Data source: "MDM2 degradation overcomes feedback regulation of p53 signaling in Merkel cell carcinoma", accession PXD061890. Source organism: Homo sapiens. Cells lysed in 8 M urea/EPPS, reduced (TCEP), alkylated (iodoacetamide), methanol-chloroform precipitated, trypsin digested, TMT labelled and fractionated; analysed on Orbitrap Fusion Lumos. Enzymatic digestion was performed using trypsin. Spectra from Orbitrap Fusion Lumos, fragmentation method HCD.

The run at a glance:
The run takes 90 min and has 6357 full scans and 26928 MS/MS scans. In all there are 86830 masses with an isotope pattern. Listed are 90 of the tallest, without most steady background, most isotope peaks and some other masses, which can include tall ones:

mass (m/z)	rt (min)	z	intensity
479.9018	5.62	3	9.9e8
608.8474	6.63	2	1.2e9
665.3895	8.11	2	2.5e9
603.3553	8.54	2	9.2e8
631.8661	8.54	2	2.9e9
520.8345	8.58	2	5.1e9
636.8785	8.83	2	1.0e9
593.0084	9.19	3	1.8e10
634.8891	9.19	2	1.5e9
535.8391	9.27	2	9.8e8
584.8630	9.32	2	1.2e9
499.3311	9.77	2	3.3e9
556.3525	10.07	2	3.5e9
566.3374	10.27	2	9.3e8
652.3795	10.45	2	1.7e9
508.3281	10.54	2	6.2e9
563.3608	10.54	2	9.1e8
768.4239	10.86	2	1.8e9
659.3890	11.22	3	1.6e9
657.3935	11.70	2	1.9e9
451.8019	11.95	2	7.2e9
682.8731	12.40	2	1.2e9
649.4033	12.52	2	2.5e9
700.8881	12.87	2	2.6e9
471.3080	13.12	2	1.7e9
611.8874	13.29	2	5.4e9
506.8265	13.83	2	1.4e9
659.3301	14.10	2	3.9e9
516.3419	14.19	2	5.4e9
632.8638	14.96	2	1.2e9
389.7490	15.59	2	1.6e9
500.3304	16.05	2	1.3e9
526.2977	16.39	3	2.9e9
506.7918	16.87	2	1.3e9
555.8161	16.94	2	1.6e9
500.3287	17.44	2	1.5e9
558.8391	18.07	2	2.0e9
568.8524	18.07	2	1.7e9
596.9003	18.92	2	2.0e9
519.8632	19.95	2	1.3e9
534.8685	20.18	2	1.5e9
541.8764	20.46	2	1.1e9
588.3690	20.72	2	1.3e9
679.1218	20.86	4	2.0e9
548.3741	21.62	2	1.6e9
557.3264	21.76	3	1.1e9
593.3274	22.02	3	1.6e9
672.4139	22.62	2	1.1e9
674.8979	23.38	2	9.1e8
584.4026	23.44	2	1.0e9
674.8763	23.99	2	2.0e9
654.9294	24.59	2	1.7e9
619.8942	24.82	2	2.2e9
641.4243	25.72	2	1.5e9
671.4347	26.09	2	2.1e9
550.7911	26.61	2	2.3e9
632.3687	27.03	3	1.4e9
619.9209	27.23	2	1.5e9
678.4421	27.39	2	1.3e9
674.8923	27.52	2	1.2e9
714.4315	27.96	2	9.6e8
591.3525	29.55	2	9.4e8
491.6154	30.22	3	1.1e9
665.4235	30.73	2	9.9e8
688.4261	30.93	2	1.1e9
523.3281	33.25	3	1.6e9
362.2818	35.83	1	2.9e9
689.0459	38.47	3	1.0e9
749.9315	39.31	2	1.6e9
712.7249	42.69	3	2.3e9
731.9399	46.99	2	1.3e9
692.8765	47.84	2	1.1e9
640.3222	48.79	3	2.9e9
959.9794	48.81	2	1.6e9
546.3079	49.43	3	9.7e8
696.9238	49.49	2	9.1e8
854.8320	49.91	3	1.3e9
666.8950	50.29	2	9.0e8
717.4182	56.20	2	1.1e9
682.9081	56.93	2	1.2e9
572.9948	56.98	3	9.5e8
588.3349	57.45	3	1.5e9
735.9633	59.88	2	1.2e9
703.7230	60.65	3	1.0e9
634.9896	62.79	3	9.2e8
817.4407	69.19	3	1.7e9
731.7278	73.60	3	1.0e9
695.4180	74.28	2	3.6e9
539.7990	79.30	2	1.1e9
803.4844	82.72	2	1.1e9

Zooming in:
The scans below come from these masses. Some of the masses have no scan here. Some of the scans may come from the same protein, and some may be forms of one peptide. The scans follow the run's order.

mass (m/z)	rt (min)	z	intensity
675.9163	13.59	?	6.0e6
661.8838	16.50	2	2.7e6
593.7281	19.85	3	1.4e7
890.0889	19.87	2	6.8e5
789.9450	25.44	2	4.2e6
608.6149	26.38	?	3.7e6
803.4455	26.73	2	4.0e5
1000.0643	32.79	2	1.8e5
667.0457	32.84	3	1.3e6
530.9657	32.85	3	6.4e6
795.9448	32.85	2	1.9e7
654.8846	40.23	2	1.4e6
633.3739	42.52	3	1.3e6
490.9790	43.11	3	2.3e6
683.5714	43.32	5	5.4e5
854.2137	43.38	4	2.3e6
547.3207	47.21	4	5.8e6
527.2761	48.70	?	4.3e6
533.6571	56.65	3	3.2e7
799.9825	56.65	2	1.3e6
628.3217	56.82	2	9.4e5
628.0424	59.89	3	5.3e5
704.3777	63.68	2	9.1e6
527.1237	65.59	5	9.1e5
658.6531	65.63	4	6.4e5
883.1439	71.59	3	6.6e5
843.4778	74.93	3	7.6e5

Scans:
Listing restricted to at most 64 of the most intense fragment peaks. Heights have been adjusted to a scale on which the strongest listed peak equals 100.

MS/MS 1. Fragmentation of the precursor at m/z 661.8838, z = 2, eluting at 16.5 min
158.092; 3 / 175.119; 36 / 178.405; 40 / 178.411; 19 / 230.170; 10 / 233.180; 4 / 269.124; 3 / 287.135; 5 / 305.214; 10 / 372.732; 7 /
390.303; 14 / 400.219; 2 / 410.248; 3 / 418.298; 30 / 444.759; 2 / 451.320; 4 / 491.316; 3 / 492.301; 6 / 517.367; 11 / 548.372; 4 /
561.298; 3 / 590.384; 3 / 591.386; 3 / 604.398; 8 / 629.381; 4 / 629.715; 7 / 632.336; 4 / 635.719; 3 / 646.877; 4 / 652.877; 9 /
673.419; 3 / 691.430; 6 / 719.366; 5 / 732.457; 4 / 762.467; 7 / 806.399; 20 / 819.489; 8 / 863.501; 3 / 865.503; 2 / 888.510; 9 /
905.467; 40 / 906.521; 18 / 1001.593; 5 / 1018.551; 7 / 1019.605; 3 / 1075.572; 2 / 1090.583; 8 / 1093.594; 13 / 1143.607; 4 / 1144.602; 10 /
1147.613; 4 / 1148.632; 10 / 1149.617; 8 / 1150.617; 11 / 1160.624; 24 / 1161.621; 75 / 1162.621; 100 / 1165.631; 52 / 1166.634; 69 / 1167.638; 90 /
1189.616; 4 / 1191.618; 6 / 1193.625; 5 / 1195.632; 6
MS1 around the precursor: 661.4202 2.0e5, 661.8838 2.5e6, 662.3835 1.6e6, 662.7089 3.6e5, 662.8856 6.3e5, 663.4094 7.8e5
Fragment matches:
158.092	y1-NH3
175.119	y1
287.135	y2-NH3
305.214	whole tag
390.303	a1
400.219	y3-NH3
418.298	b1
517.367	b2
561.298	y5
604.398	b3
632.336	y6
652.877	precursor-H2O²⁺
673.419	b4-H2O
691.430	b4
719.366	y7
762.467	b5
806.399	y8
819.489	b6
888.510	b7-H2O
905.467	y9
906.521	b7
1001.593	b8-H2O
1019.605	b8
Top hit: [TMTpro]-IVSSAGSLER (0.99)

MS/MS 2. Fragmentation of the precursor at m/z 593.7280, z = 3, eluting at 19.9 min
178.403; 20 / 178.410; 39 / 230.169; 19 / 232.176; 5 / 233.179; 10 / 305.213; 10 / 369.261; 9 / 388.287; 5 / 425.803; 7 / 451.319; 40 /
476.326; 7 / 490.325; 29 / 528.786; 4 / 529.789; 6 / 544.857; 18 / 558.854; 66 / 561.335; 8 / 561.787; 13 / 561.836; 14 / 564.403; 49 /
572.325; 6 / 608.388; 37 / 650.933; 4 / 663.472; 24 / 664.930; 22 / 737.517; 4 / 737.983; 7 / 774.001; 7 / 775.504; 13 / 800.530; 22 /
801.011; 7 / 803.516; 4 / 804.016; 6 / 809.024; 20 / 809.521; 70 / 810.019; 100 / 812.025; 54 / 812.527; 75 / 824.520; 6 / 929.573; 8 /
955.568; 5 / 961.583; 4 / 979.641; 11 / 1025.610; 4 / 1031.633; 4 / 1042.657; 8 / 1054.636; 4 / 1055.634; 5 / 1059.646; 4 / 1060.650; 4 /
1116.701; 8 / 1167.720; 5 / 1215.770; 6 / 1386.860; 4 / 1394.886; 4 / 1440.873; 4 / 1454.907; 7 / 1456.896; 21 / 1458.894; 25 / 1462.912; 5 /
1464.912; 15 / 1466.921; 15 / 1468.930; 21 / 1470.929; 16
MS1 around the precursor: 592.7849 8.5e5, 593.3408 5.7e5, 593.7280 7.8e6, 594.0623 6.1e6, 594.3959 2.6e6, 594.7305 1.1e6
Fragment matches:
305.213	whole tag
369.261	b1²⁺
425.803	b2²⁺
451.319	y1
490.325	b3²⁺
558.854	b4²⁺
564.403	y2
608.388	b5²⁺
663.472	y3
664.930	b6²⁺
737.517	b1
800.530	y4
929.573	y5
979.641	b3
1042.657	y6
1116.701	b4
1215.770	b5
Top hit: [TMTpro]-K[TMTpro]LEHVIK[TMTpro] (0.99)

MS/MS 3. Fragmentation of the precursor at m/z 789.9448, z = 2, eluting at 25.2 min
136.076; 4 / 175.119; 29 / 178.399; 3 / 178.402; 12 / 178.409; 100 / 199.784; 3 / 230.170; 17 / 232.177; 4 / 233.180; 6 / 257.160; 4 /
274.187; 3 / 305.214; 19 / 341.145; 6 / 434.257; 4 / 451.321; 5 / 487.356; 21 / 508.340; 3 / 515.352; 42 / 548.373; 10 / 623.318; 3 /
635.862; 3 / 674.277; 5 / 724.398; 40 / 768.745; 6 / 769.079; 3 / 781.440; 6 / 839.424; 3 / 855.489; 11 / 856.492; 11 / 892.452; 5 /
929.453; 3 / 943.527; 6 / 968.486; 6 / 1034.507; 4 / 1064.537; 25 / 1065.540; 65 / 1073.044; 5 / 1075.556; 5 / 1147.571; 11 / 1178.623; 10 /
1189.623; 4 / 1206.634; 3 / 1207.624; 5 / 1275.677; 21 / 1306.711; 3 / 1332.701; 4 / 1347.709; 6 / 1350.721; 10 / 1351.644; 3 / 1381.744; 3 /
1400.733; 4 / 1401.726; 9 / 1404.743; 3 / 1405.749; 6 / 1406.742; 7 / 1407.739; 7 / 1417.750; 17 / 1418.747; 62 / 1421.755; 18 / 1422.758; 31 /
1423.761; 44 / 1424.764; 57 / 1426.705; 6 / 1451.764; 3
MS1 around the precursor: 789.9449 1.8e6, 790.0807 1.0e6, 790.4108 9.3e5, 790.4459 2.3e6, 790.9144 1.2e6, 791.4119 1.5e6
Fragment matches:
136.076	immonium Y
175.119	y1
257.160	y2-NH3
274.187	y2
305.214	whole tag
341.145	internal-PQD
487.356	a2
515.352	b2
724.398	y6
839.424	y7
855.489	b5
856.492	b5 iso1
1064.537	y9
1206.634	b8
Top hit: [TMTpro]-PLPQDSYTVVR (0.99)

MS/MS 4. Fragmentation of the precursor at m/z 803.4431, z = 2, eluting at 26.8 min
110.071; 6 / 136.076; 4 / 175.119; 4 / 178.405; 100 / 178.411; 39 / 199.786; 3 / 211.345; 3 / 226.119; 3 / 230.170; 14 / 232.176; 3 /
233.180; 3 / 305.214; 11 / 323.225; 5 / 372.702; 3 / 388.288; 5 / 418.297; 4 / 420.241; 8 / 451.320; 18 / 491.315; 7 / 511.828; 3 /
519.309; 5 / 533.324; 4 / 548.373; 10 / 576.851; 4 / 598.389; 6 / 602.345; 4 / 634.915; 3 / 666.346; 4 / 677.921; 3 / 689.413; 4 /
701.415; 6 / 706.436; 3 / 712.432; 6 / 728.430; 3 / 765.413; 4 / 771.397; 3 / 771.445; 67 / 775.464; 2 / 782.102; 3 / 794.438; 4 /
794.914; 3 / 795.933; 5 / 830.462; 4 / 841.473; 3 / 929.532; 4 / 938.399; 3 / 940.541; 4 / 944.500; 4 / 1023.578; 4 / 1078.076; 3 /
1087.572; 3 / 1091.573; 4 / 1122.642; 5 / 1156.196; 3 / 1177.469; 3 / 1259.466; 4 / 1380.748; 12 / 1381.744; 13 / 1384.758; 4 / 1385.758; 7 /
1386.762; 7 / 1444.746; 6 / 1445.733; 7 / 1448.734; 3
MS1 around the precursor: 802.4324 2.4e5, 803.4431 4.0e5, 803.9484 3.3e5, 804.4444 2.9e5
Fragment matches:
305.214	whole tag
420.241	b1
451.320	y1
491.315	a2
519.309	b2
598.389	y2
602.345	b3-CH4SO
666.346	b3
701.415	b4-CH4SO
712.432	y3
765.413	b4
771.445	precursor-CH4SO²⁺
794.438	precursor-H2O²⁺
830.462	b5-CH4SO
841.473	y4
940.541	y5
944.500	b6-CH4SO
1023.578	y6-CH4SO
1087.572	y6
1091.573	b7-CH4SO
1122.642	y7-CH4SO
Top hit: [TMTpro]-DVM[Oxidation]VENFK[TMTpro] (0.90)

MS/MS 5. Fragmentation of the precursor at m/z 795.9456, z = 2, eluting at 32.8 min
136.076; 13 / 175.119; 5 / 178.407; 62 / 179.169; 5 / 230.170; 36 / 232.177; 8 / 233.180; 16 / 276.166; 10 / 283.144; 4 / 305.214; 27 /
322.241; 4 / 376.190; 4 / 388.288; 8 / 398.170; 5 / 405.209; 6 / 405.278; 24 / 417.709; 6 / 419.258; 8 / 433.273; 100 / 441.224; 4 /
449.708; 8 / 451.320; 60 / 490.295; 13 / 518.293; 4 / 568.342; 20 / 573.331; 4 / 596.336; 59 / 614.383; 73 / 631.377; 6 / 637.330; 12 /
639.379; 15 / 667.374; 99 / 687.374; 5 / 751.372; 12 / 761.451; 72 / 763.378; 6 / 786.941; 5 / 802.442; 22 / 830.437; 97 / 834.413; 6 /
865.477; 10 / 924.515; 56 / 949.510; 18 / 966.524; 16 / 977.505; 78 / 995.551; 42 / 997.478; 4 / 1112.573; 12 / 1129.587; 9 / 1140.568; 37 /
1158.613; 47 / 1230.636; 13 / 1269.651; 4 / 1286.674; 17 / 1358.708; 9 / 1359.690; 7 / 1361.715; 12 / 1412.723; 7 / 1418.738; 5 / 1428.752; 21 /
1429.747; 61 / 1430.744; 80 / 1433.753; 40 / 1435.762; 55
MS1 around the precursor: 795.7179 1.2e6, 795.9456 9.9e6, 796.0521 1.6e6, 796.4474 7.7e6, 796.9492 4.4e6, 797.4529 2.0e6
Fragment matches:
136.076	immonium Y
305.214	whole tag
398.170	internal-YAY
405.278	a1
433.273	b1
451.320	y1
568.342	a2
596.336	b2
614.383	y2
639.379	a3
667.374	b3
761.451	y3
786.941	precursor-H2O²⁺
802.442	a4
830.437	b4
924.515	y4
949.510	a5
977.505	b5
995.551	y5
1112.573	a6
1140.568	b6
1158.613	y6
Top hit: [TMTpro]-QYAYFYK[TMTpro] (0.99)

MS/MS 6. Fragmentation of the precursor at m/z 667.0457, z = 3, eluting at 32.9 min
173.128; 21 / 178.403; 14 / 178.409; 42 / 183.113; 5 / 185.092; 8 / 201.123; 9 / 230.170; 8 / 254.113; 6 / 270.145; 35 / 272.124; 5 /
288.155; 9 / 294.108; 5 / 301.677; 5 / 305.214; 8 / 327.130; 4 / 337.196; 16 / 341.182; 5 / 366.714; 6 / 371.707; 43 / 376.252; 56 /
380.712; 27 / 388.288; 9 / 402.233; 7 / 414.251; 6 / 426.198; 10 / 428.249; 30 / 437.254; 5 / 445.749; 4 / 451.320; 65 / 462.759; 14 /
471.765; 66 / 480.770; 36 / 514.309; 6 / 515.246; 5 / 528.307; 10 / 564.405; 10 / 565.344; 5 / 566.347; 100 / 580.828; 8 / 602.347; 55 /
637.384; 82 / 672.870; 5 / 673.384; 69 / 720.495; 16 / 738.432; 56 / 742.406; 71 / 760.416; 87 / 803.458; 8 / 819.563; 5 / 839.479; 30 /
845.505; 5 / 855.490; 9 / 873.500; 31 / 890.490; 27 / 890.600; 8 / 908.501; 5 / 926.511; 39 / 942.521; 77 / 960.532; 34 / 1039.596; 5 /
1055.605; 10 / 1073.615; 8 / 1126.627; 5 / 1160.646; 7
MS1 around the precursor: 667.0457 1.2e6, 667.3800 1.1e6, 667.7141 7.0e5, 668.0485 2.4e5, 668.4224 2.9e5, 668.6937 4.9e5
Fragment matches:
173.128	internal-SL-CO
183.113	internal-SL-H2O
201.123	internal-SL
270.145	internal-SLS-H2O
288.155	internal-SLS
305.214	whole tag
376.252	b1
451.320	y1
566.347	y2
602.347	b3
637.384	y3
673.384	b4
738.432	y4
742.406	b5-H2O
760.416	b5
839.479	y5
845.505	a6
855.490	b6-H2O
873.500	b6
908.501	y6-H2O
926.511	y6
942.521	b7-H2O
960.532	b7
1039.596	y7
1055.605	b8-H2O
1073.615	b8
1126.627	y8
1160.646	b9
Top hit: [TMTpro]-APEASLSLSTTADK[TMTpro] (0.99)

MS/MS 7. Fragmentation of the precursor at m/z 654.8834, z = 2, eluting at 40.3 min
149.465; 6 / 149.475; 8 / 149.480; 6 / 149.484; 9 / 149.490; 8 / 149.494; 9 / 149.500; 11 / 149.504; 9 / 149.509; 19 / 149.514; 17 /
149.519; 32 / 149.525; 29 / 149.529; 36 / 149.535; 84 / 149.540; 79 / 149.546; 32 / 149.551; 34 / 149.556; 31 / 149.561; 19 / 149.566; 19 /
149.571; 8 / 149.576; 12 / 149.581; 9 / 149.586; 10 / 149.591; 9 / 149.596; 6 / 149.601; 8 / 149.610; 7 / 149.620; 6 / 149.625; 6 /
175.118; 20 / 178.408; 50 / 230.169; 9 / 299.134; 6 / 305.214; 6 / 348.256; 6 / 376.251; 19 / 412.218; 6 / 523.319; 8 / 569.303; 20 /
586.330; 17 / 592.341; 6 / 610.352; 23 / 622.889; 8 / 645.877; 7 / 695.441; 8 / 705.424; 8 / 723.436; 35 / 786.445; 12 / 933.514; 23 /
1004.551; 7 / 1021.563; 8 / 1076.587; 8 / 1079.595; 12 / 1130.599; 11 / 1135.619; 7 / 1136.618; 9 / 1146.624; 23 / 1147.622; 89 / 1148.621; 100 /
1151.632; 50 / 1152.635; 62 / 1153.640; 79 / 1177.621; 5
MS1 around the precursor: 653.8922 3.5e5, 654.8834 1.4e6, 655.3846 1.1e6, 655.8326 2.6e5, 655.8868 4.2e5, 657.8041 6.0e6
Fragment matches:
175.118	y1
305.214	whole tag
348.256	a1
376.251	b1
523.319	b2
569.303	y5-NH3
586.330	y5
592.341	b3-H2O
610.352	b3
645.877	precursor-H2O²⁺
695.441	a4
705.424	b4-H2O
723.436	b4
786.445	y7
933.514	y8
1021.563	b7
Top hit: [TMTpro]-AFSLPSNLR (0.99)

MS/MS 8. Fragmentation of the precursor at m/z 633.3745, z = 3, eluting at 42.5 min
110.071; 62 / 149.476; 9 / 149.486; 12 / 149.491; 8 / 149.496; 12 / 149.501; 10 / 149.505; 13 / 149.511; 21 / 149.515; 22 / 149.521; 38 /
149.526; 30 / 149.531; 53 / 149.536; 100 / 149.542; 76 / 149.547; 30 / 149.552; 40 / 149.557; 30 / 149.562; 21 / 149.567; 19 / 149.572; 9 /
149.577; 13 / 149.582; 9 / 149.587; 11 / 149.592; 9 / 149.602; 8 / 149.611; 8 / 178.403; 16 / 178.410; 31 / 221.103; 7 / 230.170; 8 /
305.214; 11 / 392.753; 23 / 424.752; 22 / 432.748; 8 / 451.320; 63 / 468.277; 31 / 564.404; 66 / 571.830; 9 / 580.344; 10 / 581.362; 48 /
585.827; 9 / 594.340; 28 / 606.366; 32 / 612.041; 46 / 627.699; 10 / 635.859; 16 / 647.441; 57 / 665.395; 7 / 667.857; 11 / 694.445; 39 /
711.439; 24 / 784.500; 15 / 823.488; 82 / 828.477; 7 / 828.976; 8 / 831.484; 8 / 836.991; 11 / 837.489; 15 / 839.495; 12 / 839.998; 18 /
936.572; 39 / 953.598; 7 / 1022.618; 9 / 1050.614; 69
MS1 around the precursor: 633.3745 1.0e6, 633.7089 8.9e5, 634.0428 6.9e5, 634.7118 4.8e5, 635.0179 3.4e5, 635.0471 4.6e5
Fragment matches:
110.071	immonium H
305.214	whole tag
392.753	y4-CH4SO²⁺
424.752	y4²⁺
451.320	y1
468.277	b1
564.404	y2
581.362	b2
585.827	b7-NH3²⁺
594.340	b7²⁺
612.041	precursor-CH4SO³⁺
627.699	precursor-NH3³⁺
647.441	y3-CH4SO
667.857	b8²⁺
694.445	b3
711.439	y3
784.500	y4-CH4SO
823.488	b4
936.572	b5
1022.618	a6
1050.614	b6
Top hit: [TMTpro]-YIIELNHM[Oxidation]IK[TMTpro] (0.99)

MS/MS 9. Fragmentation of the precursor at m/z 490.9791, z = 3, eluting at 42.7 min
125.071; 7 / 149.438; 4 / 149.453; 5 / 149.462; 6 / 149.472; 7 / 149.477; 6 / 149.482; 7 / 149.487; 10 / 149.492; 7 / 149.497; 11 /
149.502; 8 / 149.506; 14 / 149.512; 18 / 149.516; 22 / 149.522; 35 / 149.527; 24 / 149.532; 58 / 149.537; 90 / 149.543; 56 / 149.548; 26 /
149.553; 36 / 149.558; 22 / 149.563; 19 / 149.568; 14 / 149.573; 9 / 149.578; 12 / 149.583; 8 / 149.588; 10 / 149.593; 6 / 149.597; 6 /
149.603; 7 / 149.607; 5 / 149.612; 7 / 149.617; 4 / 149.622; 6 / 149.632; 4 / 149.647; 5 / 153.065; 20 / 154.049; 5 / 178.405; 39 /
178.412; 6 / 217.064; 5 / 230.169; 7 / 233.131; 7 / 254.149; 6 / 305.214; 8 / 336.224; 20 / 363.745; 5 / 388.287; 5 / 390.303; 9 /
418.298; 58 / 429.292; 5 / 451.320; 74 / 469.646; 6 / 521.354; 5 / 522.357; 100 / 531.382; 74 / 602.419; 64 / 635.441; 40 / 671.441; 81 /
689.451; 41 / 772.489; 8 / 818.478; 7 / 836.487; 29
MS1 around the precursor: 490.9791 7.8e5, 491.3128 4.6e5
Fragment matches:
305.214	whole tag
390.303	a1
418.298	b1
451.320	y1
469.646	precursor-CH4SO³⁺
522.357	y2
531.382	b2
602.419	b3
635.441	y3
671.441	b4-H2O
689.451	b4
772.489	b5-CH4SO
818.478	b5-H2O
836.487	b5
Top hit: [TMTpro]-LLASM[Oxidation]LAK[TMTpro] (0.99)

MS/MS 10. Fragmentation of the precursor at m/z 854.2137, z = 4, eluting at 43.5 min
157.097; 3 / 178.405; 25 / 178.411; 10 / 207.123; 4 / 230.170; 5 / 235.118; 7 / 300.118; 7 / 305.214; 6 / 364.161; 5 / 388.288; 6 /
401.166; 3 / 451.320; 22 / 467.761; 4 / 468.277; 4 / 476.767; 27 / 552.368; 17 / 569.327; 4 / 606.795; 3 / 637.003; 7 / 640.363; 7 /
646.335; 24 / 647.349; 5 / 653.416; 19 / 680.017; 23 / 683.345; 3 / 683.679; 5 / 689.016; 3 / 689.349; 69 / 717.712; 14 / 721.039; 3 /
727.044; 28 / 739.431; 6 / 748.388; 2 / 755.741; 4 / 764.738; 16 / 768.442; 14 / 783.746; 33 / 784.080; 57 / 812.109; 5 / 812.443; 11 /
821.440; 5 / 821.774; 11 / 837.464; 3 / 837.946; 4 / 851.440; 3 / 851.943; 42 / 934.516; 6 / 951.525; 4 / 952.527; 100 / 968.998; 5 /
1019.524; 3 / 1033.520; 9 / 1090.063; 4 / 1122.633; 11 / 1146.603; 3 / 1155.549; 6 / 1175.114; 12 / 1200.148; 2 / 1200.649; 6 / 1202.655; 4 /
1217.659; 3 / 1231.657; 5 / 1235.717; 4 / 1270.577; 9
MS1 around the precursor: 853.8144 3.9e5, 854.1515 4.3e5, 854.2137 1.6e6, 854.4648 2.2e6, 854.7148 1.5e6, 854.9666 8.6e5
Fragment matches:
207.123	internal-PH-CO
235.118	internal-PH
300.118	internal-PSD
305.214	whole tag
364.161	internal-PHE
401.166	internal-VDGE
451.320	y1
467.761	y6-H2O²⁺
468.277	b1
476.767	y6²⁺
552.368	y2
569.327	b2
640.363	b3
646.335	b12³⁺
647.349	internal-PHEILG
653.416	y3
689.349	b13³⁺
727.044	b14³⁺
739.431	b4
764.738	b15³⁺
768.442	y4
783.746	b16³⁺
784.080	b16³⁺ iso1
821.440	b17³⁺
821.774	b17³⁺ iso1
837.464	y5-H2O
851.943	b10²⁺
934.516	y6-H2O
952.527	y6
968.998	b12²⁺
1033.520	b13²⁺
1090.063	b14²⁺
1122.633	y8
1146.603	b15²⁺
1155.549	b8
1175.114	b16²⁺
1231.657	b17²⁺
1235.717	y9
1270.577	b9
Top hit: [TMTpro]-YTAVDGEDDK[TMTpro]PHEILGIPSDTTK[TMTpro] (0.99)

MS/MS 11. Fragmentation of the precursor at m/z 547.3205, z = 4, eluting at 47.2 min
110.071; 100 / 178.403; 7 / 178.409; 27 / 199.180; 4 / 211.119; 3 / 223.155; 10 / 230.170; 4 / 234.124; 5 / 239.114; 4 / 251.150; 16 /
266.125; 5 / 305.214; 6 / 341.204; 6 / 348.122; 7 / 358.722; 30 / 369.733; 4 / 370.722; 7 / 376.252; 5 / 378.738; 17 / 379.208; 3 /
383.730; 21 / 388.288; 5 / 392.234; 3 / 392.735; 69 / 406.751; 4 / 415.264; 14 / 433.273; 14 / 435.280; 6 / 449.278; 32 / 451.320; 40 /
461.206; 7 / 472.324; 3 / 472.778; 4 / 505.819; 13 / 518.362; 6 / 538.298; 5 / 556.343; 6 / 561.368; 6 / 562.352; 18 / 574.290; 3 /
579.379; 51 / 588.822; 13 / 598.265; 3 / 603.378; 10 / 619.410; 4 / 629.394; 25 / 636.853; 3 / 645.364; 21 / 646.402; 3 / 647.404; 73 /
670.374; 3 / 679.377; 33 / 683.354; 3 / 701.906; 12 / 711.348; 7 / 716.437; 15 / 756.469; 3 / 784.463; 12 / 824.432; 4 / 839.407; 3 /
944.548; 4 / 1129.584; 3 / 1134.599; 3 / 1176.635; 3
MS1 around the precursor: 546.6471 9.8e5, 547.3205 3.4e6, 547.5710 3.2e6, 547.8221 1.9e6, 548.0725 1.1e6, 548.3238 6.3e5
Fragment matches:
110.071	immonium H
211.119	internal-TH-CO
223.155	internal-HI-CO
239.114	internal-TH
251.150	internal-HI
266.125	internal-HQ
305.214	whole tag
348.122	internal-TMD
358.722	y3²⁺
376.252	b1
379.208	internal-LHQ
383.730	b5-H2O²⁺
392.735	b5²⁺
406.751	y4-NH3²⁺
415.264	y4²⁺
433.273	b2
449.278	b6²⁺
451.320	y1
461.206	internal-ITMD
472.778	y5²⁺
505.819	b7²⁺
518.362	a3
538.298	y6²⁺
556.343	b8²⁺
561.368	y2-H2O
562.352	y2-NH3
579.379	y2
588.822	y7²⁺
619.410	a4
629.394	b4-H2O
636.853	y8-NH3²⁺
645.364	y8²⁺
647.404	b4
670.374	b10-H2O²⁺
679.377	b10²⁺
701.906	y9²⁺
716.437	y3
756.469	a5
784.463	b5
944.548	y5
1176.635	y7
Top hit: [TMTpro]-AGLTHIITMDLHQK[TMTpro] (0.85) or [TMTpro]-AGLTHLITMDLHQK[TMTpro] (0.10)
These differ only by I and L, which have the same mass.

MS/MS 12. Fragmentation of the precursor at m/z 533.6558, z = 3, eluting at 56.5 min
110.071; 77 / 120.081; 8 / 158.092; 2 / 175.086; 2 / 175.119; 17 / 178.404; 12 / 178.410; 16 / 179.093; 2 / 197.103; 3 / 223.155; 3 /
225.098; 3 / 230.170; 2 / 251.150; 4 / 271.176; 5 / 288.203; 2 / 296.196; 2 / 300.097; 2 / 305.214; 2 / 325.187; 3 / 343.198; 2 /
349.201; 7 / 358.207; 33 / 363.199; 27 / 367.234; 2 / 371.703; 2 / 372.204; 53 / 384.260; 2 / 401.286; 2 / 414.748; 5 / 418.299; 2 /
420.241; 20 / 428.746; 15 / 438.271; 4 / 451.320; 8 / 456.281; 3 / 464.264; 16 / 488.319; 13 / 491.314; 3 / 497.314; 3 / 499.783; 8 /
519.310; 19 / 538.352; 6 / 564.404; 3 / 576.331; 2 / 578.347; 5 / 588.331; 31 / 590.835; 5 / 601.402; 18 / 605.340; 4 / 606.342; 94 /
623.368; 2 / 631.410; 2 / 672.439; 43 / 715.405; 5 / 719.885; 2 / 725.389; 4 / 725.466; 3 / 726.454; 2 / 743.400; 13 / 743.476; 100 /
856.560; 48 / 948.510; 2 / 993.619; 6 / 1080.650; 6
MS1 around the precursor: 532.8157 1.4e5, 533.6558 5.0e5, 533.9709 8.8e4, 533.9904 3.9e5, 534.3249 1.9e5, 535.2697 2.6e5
Fragment matches:
110.071	immonium H
158.092	y1-NH3
175.119	y1
197.103	internal-SH-CO
223.155	internal-HL-CO
225.098	internal-SH
251.150	internal-HL
271.176	y2-NH3
288.203	y2
305.214	whole tag
343.198	internal-AALS
363.199	b4-H2O²⁺
372.204	b4²⁺
384.260	y3-NH3
401.286	y3
420.241	b1
428.746	b5²⁺
464.264	b6²⁺
488.319	y4
491.314	a2
497.314	y9²⁺
499.783	b7²⁺
519.310	b2
578.347	a3
588.331	b3-H2O
590.835	b9-H2O²⁺
601.402	y5
606.342	b3
672.439	y6
715.405	a4
725.389	b4-H2O
725.466	y7-H2O
726.454	y7-NH3
743.400	b4
743.476	y7
856.560	y8
993.619	y9
1080.650	y10
Top hit: [TMTpro]-DVSHLAALSLLR (0.99)

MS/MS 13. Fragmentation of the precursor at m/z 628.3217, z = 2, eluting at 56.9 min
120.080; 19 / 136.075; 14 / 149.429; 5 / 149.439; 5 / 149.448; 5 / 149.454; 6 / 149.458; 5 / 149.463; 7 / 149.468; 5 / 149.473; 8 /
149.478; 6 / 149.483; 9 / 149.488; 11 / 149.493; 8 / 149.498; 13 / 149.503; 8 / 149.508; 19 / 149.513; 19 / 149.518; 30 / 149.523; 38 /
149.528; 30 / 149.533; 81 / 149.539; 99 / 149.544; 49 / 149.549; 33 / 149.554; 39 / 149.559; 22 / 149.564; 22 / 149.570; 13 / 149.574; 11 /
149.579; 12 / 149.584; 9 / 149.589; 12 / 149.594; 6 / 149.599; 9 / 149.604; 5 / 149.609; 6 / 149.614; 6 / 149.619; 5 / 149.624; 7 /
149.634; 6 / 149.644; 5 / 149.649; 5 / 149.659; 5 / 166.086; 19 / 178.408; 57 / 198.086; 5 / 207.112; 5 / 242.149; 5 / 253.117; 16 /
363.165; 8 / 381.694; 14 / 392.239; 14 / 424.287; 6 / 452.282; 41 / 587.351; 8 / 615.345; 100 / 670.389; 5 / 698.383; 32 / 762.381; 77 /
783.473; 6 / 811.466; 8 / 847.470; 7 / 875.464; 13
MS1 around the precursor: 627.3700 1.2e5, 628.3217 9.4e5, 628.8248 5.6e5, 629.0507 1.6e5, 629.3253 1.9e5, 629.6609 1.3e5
Fragment matches:
120.080	immonium F
136.075	immonium Y
166.086	y1
253.117	y2
363.165	y3-H2O
424.287	a1
452.282	b1
587.351	a2
615.345	b2
698.383	b3-CH4SO
762.381	b3
811.466	b4-CH4SO
847.470	a4
875.464	b4
Top hit: [TMTpro]-FYM[Oxidation]IQSF (0.99)

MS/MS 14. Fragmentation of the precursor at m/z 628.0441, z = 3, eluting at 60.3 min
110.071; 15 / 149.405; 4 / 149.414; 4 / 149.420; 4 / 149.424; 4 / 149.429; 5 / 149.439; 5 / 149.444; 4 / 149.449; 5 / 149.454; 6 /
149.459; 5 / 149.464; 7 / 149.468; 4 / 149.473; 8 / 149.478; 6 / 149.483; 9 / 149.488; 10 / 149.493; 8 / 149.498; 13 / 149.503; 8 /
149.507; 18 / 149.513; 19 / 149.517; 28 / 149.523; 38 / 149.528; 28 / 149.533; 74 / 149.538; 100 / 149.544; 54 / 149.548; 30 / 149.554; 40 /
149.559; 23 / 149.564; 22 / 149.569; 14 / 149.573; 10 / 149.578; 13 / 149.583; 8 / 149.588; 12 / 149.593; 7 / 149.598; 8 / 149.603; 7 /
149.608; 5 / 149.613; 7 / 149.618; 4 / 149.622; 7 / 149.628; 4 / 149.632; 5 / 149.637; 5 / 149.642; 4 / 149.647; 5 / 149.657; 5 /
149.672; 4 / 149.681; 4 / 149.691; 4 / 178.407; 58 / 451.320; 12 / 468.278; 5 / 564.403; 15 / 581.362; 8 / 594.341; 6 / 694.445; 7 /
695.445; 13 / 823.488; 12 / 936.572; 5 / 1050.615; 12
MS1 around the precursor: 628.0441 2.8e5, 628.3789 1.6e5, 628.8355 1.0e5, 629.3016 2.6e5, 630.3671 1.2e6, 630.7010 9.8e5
Relative to scan 8, the neutral mass is about 15.99 Da lighter. Recurring here: scan 8's b2, b3, b4, b5, b6, b7²⁺, y1 and y2. Shifted by that mass: scan 8's y3 to 695.445.
Fragment matches:
110.071	immonium H
451.320	y1
468.278	b1
564.403	y2
581.362	b2
594.341	b7²⁺
694.445	b3
695.445	y3
823.488	b4
936.572	b5
1050.615	b6
Top hit: [TMTpro]-YIIELNHMIK[TMTpro] (0.90)

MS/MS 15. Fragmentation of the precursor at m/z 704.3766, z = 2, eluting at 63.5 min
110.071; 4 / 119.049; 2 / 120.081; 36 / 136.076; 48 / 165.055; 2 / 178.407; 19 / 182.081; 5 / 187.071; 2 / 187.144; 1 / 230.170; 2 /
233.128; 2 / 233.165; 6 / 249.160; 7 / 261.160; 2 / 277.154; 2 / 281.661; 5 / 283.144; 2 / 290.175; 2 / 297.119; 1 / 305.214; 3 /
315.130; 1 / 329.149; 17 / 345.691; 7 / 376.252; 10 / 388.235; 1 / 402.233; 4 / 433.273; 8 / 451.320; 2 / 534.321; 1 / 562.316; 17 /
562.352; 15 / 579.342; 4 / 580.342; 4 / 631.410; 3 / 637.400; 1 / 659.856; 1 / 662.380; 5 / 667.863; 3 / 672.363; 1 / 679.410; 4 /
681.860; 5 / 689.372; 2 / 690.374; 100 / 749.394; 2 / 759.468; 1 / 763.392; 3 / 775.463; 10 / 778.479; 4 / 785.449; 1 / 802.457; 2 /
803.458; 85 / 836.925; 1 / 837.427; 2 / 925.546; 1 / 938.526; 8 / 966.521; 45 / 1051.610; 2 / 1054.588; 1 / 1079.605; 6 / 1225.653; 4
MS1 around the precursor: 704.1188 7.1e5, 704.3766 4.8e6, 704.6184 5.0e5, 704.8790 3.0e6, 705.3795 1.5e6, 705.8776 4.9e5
Fragment matches:
120.081	immonium F
136.076	immonium Y
182.081	y1
187.071	internal-GE
233.165	internal-IF-CO
249.160	internal-IY-CO
261.160	internal-IF
277.154	internal-IY
297.119	internal-GEQ-H2O
305.214	whole tag
315.130	internal-GEQ
329.149	y2
376.252	b1
433.273	b2
534.321	a3
562.316	b3
662.380	a4
672.363	b4-H2O
690.374	b4
775.463	a5
785.449	b5-H2O
803.458	b5
938.526	a6
966.521	b6
1051.610	a7
1079.605	b7
Top hit: [TMTpro]-AGEQIYIFY (0.99)

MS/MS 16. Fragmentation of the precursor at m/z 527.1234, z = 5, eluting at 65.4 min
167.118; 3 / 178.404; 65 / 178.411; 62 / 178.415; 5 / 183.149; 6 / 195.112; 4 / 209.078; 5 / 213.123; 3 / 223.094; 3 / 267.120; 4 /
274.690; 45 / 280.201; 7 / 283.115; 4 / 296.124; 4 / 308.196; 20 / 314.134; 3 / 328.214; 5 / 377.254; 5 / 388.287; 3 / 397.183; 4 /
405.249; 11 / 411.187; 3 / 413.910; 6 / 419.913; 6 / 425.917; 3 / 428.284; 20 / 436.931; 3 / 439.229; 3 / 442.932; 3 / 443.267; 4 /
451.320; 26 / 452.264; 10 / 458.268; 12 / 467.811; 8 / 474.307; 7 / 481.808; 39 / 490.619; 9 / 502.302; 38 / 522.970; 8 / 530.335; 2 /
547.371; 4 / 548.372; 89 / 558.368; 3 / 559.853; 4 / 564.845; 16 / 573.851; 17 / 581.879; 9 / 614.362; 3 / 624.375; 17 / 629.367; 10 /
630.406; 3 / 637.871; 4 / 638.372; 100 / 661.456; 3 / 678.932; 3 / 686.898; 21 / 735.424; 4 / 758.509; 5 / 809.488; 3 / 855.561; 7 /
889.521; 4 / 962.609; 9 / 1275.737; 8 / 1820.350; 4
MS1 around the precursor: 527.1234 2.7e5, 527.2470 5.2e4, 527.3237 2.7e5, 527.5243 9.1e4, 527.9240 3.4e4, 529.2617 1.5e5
Fragment matches:
167.118	internal-PP-CO
195.112	internal-PP
274.690	y2²⁺
296.124	internal-PSE-H2O
308.196	internal-PPL
314.134	internal-PSE
328.214	b3²⁺
405.249	internal-PPPL
411.187	internal-PSEP
428.284	y5²⁺
451.320	y1
481.808	b6²⁺
502.302	internal-PPPLP
530.335	b7²⁺
548.372	y2
558.368	b2
564.845	b8-H2O²⁺
573.851	b8²⁺
581.879	y8²⁺
629.367	b9-H2O²⁺
630.406	y9²⁺
638.372	b9²⁺
661.456	y3
678.932	y10²⁺
686.898	b10²⁺
735.424	b11²⁺
758.509	y4
855.561	y5
962.609	b6
1275.737	b9
Top hit: [TMTpro]-PRPPPLPSEPPPPLPPLPK[TMTpro] (0.99)

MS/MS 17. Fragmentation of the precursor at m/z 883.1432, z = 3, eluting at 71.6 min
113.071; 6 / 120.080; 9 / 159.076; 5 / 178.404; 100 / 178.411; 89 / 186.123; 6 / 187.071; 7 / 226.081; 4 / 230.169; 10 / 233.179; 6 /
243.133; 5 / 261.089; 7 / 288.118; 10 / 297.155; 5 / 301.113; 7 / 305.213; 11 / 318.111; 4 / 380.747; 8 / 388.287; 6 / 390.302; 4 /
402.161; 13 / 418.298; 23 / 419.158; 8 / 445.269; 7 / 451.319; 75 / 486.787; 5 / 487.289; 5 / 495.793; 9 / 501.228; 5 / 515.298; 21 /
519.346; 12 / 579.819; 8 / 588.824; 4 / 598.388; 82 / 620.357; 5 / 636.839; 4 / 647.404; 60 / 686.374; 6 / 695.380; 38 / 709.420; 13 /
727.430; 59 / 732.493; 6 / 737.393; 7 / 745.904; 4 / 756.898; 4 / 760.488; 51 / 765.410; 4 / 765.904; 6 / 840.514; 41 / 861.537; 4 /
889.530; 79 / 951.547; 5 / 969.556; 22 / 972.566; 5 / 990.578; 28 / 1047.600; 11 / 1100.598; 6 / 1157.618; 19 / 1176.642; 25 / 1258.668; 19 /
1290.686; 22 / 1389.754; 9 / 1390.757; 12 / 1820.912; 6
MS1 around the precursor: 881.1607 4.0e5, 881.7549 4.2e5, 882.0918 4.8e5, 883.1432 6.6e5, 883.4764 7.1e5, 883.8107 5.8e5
Fragment matches:
120.080	immonium F
159.076	internal-TG
187.071	internal-GE
243.133	internal-IE
261.089	internal-ME
288.118	internal-ETG
301.113	internal-GEN
305.213	whole tag
318.111	internal-GME
390.302	a1
402.161	internal-TGEN
418.298	b1
419.158	internal-TGME
451.319	y1
519.346	b2
598.388	y2
647.404	b3
709.420	y3-H2O
727.430	y3
732.493	a4
760.488	b4
840.514	y4
861.537	a5
889.530	b5
951.547	y5-H2O
969.556	y5
972.566	b6-H2O
990.578	b6
1047.600	b7
1100.598	y6
1157.618	y7
1176.642	b8
1258.668	y8
1290.686	b9
1389.754	b10
1390.757	b10 iso1
Top hit: [TMTpro]-LTQIETGENVTGMELEFK[TMTpro] (0.99)

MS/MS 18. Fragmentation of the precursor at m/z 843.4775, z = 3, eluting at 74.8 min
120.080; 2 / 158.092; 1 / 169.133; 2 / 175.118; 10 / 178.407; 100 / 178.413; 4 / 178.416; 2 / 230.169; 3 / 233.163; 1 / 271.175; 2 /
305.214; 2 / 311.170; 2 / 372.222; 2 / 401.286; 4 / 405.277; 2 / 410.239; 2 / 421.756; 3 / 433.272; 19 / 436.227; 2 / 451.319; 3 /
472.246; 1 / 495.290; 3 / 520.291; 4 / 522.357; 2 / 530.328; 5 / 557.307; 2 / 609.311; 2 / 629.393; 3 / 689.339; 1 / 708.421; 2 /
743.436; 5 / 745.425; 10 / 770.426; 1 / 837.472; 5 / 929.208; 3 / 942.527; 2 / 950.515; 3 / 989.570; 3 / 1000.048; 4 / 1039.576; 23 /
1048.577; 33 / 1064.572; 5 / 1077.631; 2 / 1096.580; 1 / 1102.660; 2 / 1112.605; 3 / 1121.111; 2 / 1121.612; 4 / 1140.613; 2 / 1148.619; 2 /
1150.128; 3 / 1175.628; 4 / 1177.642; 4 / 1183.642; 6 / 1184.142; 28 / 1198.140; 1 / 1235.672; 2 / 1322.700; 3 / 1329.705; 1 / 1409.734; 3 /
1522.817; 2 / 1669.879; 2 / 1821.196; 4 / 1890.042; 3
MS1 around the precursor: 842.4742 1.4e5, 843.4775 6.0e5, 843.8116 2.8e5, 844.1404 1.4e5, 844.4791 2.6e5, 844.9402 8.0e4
Fragment matches:
120.080	immonium F
158.092	y1-NH3
175.118	y1
271.175	y2-NH3
305.214	whole tag
311.170	internal-PVN
401.286	y3
405.277	a1
410.239	internal-PVNV
433.272	b1
520.291	y9²⁺
530.328	b2
557.307	internal-PVNVF
629.393	b3
743.436	b4
745.425	b11²⁺
770.426	y14²⁺
837.472	precursor-H2O³⁺
942.527	y8
950.515	y17²⁺
989.570	b6
1000.048	b16²⁺
1039.576	y9
1048.577	y19²⁺
1064.572	b17²⁺
1102.660	b7
1112.605	b18-NH3²⁺
1121.111	b18²⁺
1121.612	b18²⁺ iso1
1235.672	y11-NH3
1322.700	y12-NH3
1409.734	y13-NH3
1522.817	y14-NH3
1669.879	y15-NH3
Top hit: [TMTpro]-QPVNVFLSSGRPPSVEELLR (0.99)

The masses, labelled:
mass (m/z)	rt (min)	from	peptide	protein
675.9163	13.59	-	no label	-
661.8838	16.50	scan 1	[TMTpro]-IVSSAGSLER	DOCK7
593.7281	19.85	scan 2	[TMTpro]-K[TMTpro]LEHVIK[TMTpro]	CCNT1 (or a close relative)
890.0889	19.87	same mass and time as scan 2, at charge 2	[TMTpro]-K[TMTpro]LEHVIK[TMTpro]	CCNT1 (or a close relative)
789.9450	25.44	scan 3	[TMTpro]-PLPQDSYTVVR	NHSL2
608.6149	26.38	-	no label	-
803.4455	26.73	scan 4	[TMTpro]-DVM[Oxidation]VENFK[TMTpro]	ZNF227
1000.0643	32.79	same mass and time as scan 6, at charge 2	[TMTpro]-APEASLSLSTTADK[TMTpro]	NHSL2
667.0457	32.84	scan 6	[TMTpro]-APEASLSLSTTADK[TMTpro]	NHSL2
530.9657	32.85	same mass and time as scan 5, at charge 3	[TMTpro]-QYAYFYK[TMTpro]	SETD3
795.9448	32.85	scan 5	[TMTpro]-QYAYFYK[TMTpro]	SETD3
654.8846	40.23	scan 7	[TMTpro]-AFSLPSNLR	ZNF227
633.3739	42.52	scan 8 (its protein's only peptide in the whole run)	[TMTpro]-YIIELNHM[Oxidation]IK[TMTpro]	YPEL3 (rests on one peptide)
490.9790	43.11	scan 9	[TMTpro]-LLASM[Oxidation]LAK[TMTpro]	PRPSAP1
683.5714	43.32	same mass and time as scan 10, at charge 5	[TMTpro]-YTAVDGEDDK[TMTpro]PHEILGIPSDTTK[TMTpro]	PTPRD
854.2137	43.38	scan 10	[TMTpro]-YTAVDGEDDK[TMTpro]PHEILGIPSDTTK[TMTpro]	PTPRD
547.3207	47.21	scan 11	[TMTpro]-AGLTHIITMDLHQK[TMTpro]	PRPSAP1 (or a close relative)
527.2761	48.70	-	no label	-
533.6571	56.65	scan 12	[TMTpro]-DVSHLAALSLLR	NHSL2
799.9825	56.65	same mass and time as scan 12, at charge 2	[TMTpro]-DVSHLAALSLLR	NHSL2
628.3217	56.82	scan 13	[TMTpro]-FYM[Oxidation]IQSF	CCNT1
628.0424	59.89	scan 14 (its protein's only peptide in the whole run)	[TMTpro]-YIIELNHMIK[TMTpro]	YPEL3 (rests on one peptide)
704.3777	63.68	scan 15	[TMTpro]-AGEQIYIFY	SETD3
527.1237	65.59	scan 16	[TMTpro]-PRPPPLPSEPPPPLPPLPK[TMTpro]	CCNT1
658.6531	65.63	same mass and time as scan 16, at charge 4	[TMTpro]-PRPPPLPSEPPPPLPPLPK[TMTpro]	CCNT1
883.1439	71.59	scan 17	[TMTpro]-LTQIETGENVTGMELEFK[TMTpro]	PTPRD
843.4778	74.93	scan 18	[TMTpro]-QPVNVFLSSGRPPSVEELLR	NHSL2

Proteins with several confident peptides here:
- Scans 2, 13 and 16: 3 peptides of Cyclin-T1 (CCNT1, O60563). These scans cover residues 69-75, 100-106 and 708-726 of its 726 residues. 1 of the peptides could also come from a close relative.
- Scans 3, 6, 12 and 18: 4 peptides of NHS-like protein 2 (NHSL2, Q5HYW2). These scans cover residues 27-38, 115-134, 206-219 and 915-925 of its 1225 residues.
- Scans 4 and 7: 2 peptides of Zinc finger protein 227 (ZNF227, Q86WZ6). These scans cover residues 50-57 and 724-732 of its 799 residues.
- Scans 5 and 15: 2 peptides of Actin-histidine N-methyltransferase (SETD3, Q86TU7). These scans cover residues 216-222 and 305-313 of its 594 residues.
- Scans 9 and 11: 2 peptides of Phosphoribosyl pyrophosphate synthase-associated protein 1 (PRPSAP1, Q14558). These scans cover residues 117-138 of its 356 residues. 1 of the peptides could also come from a close relative.
- Scans 10 and 17: 2 peptides of Receptor-type tyrosine-protein phosphatase delta (PTPRD, P23468). These scans cover residues 649-671 and 1632-1649 of its 1912 residues.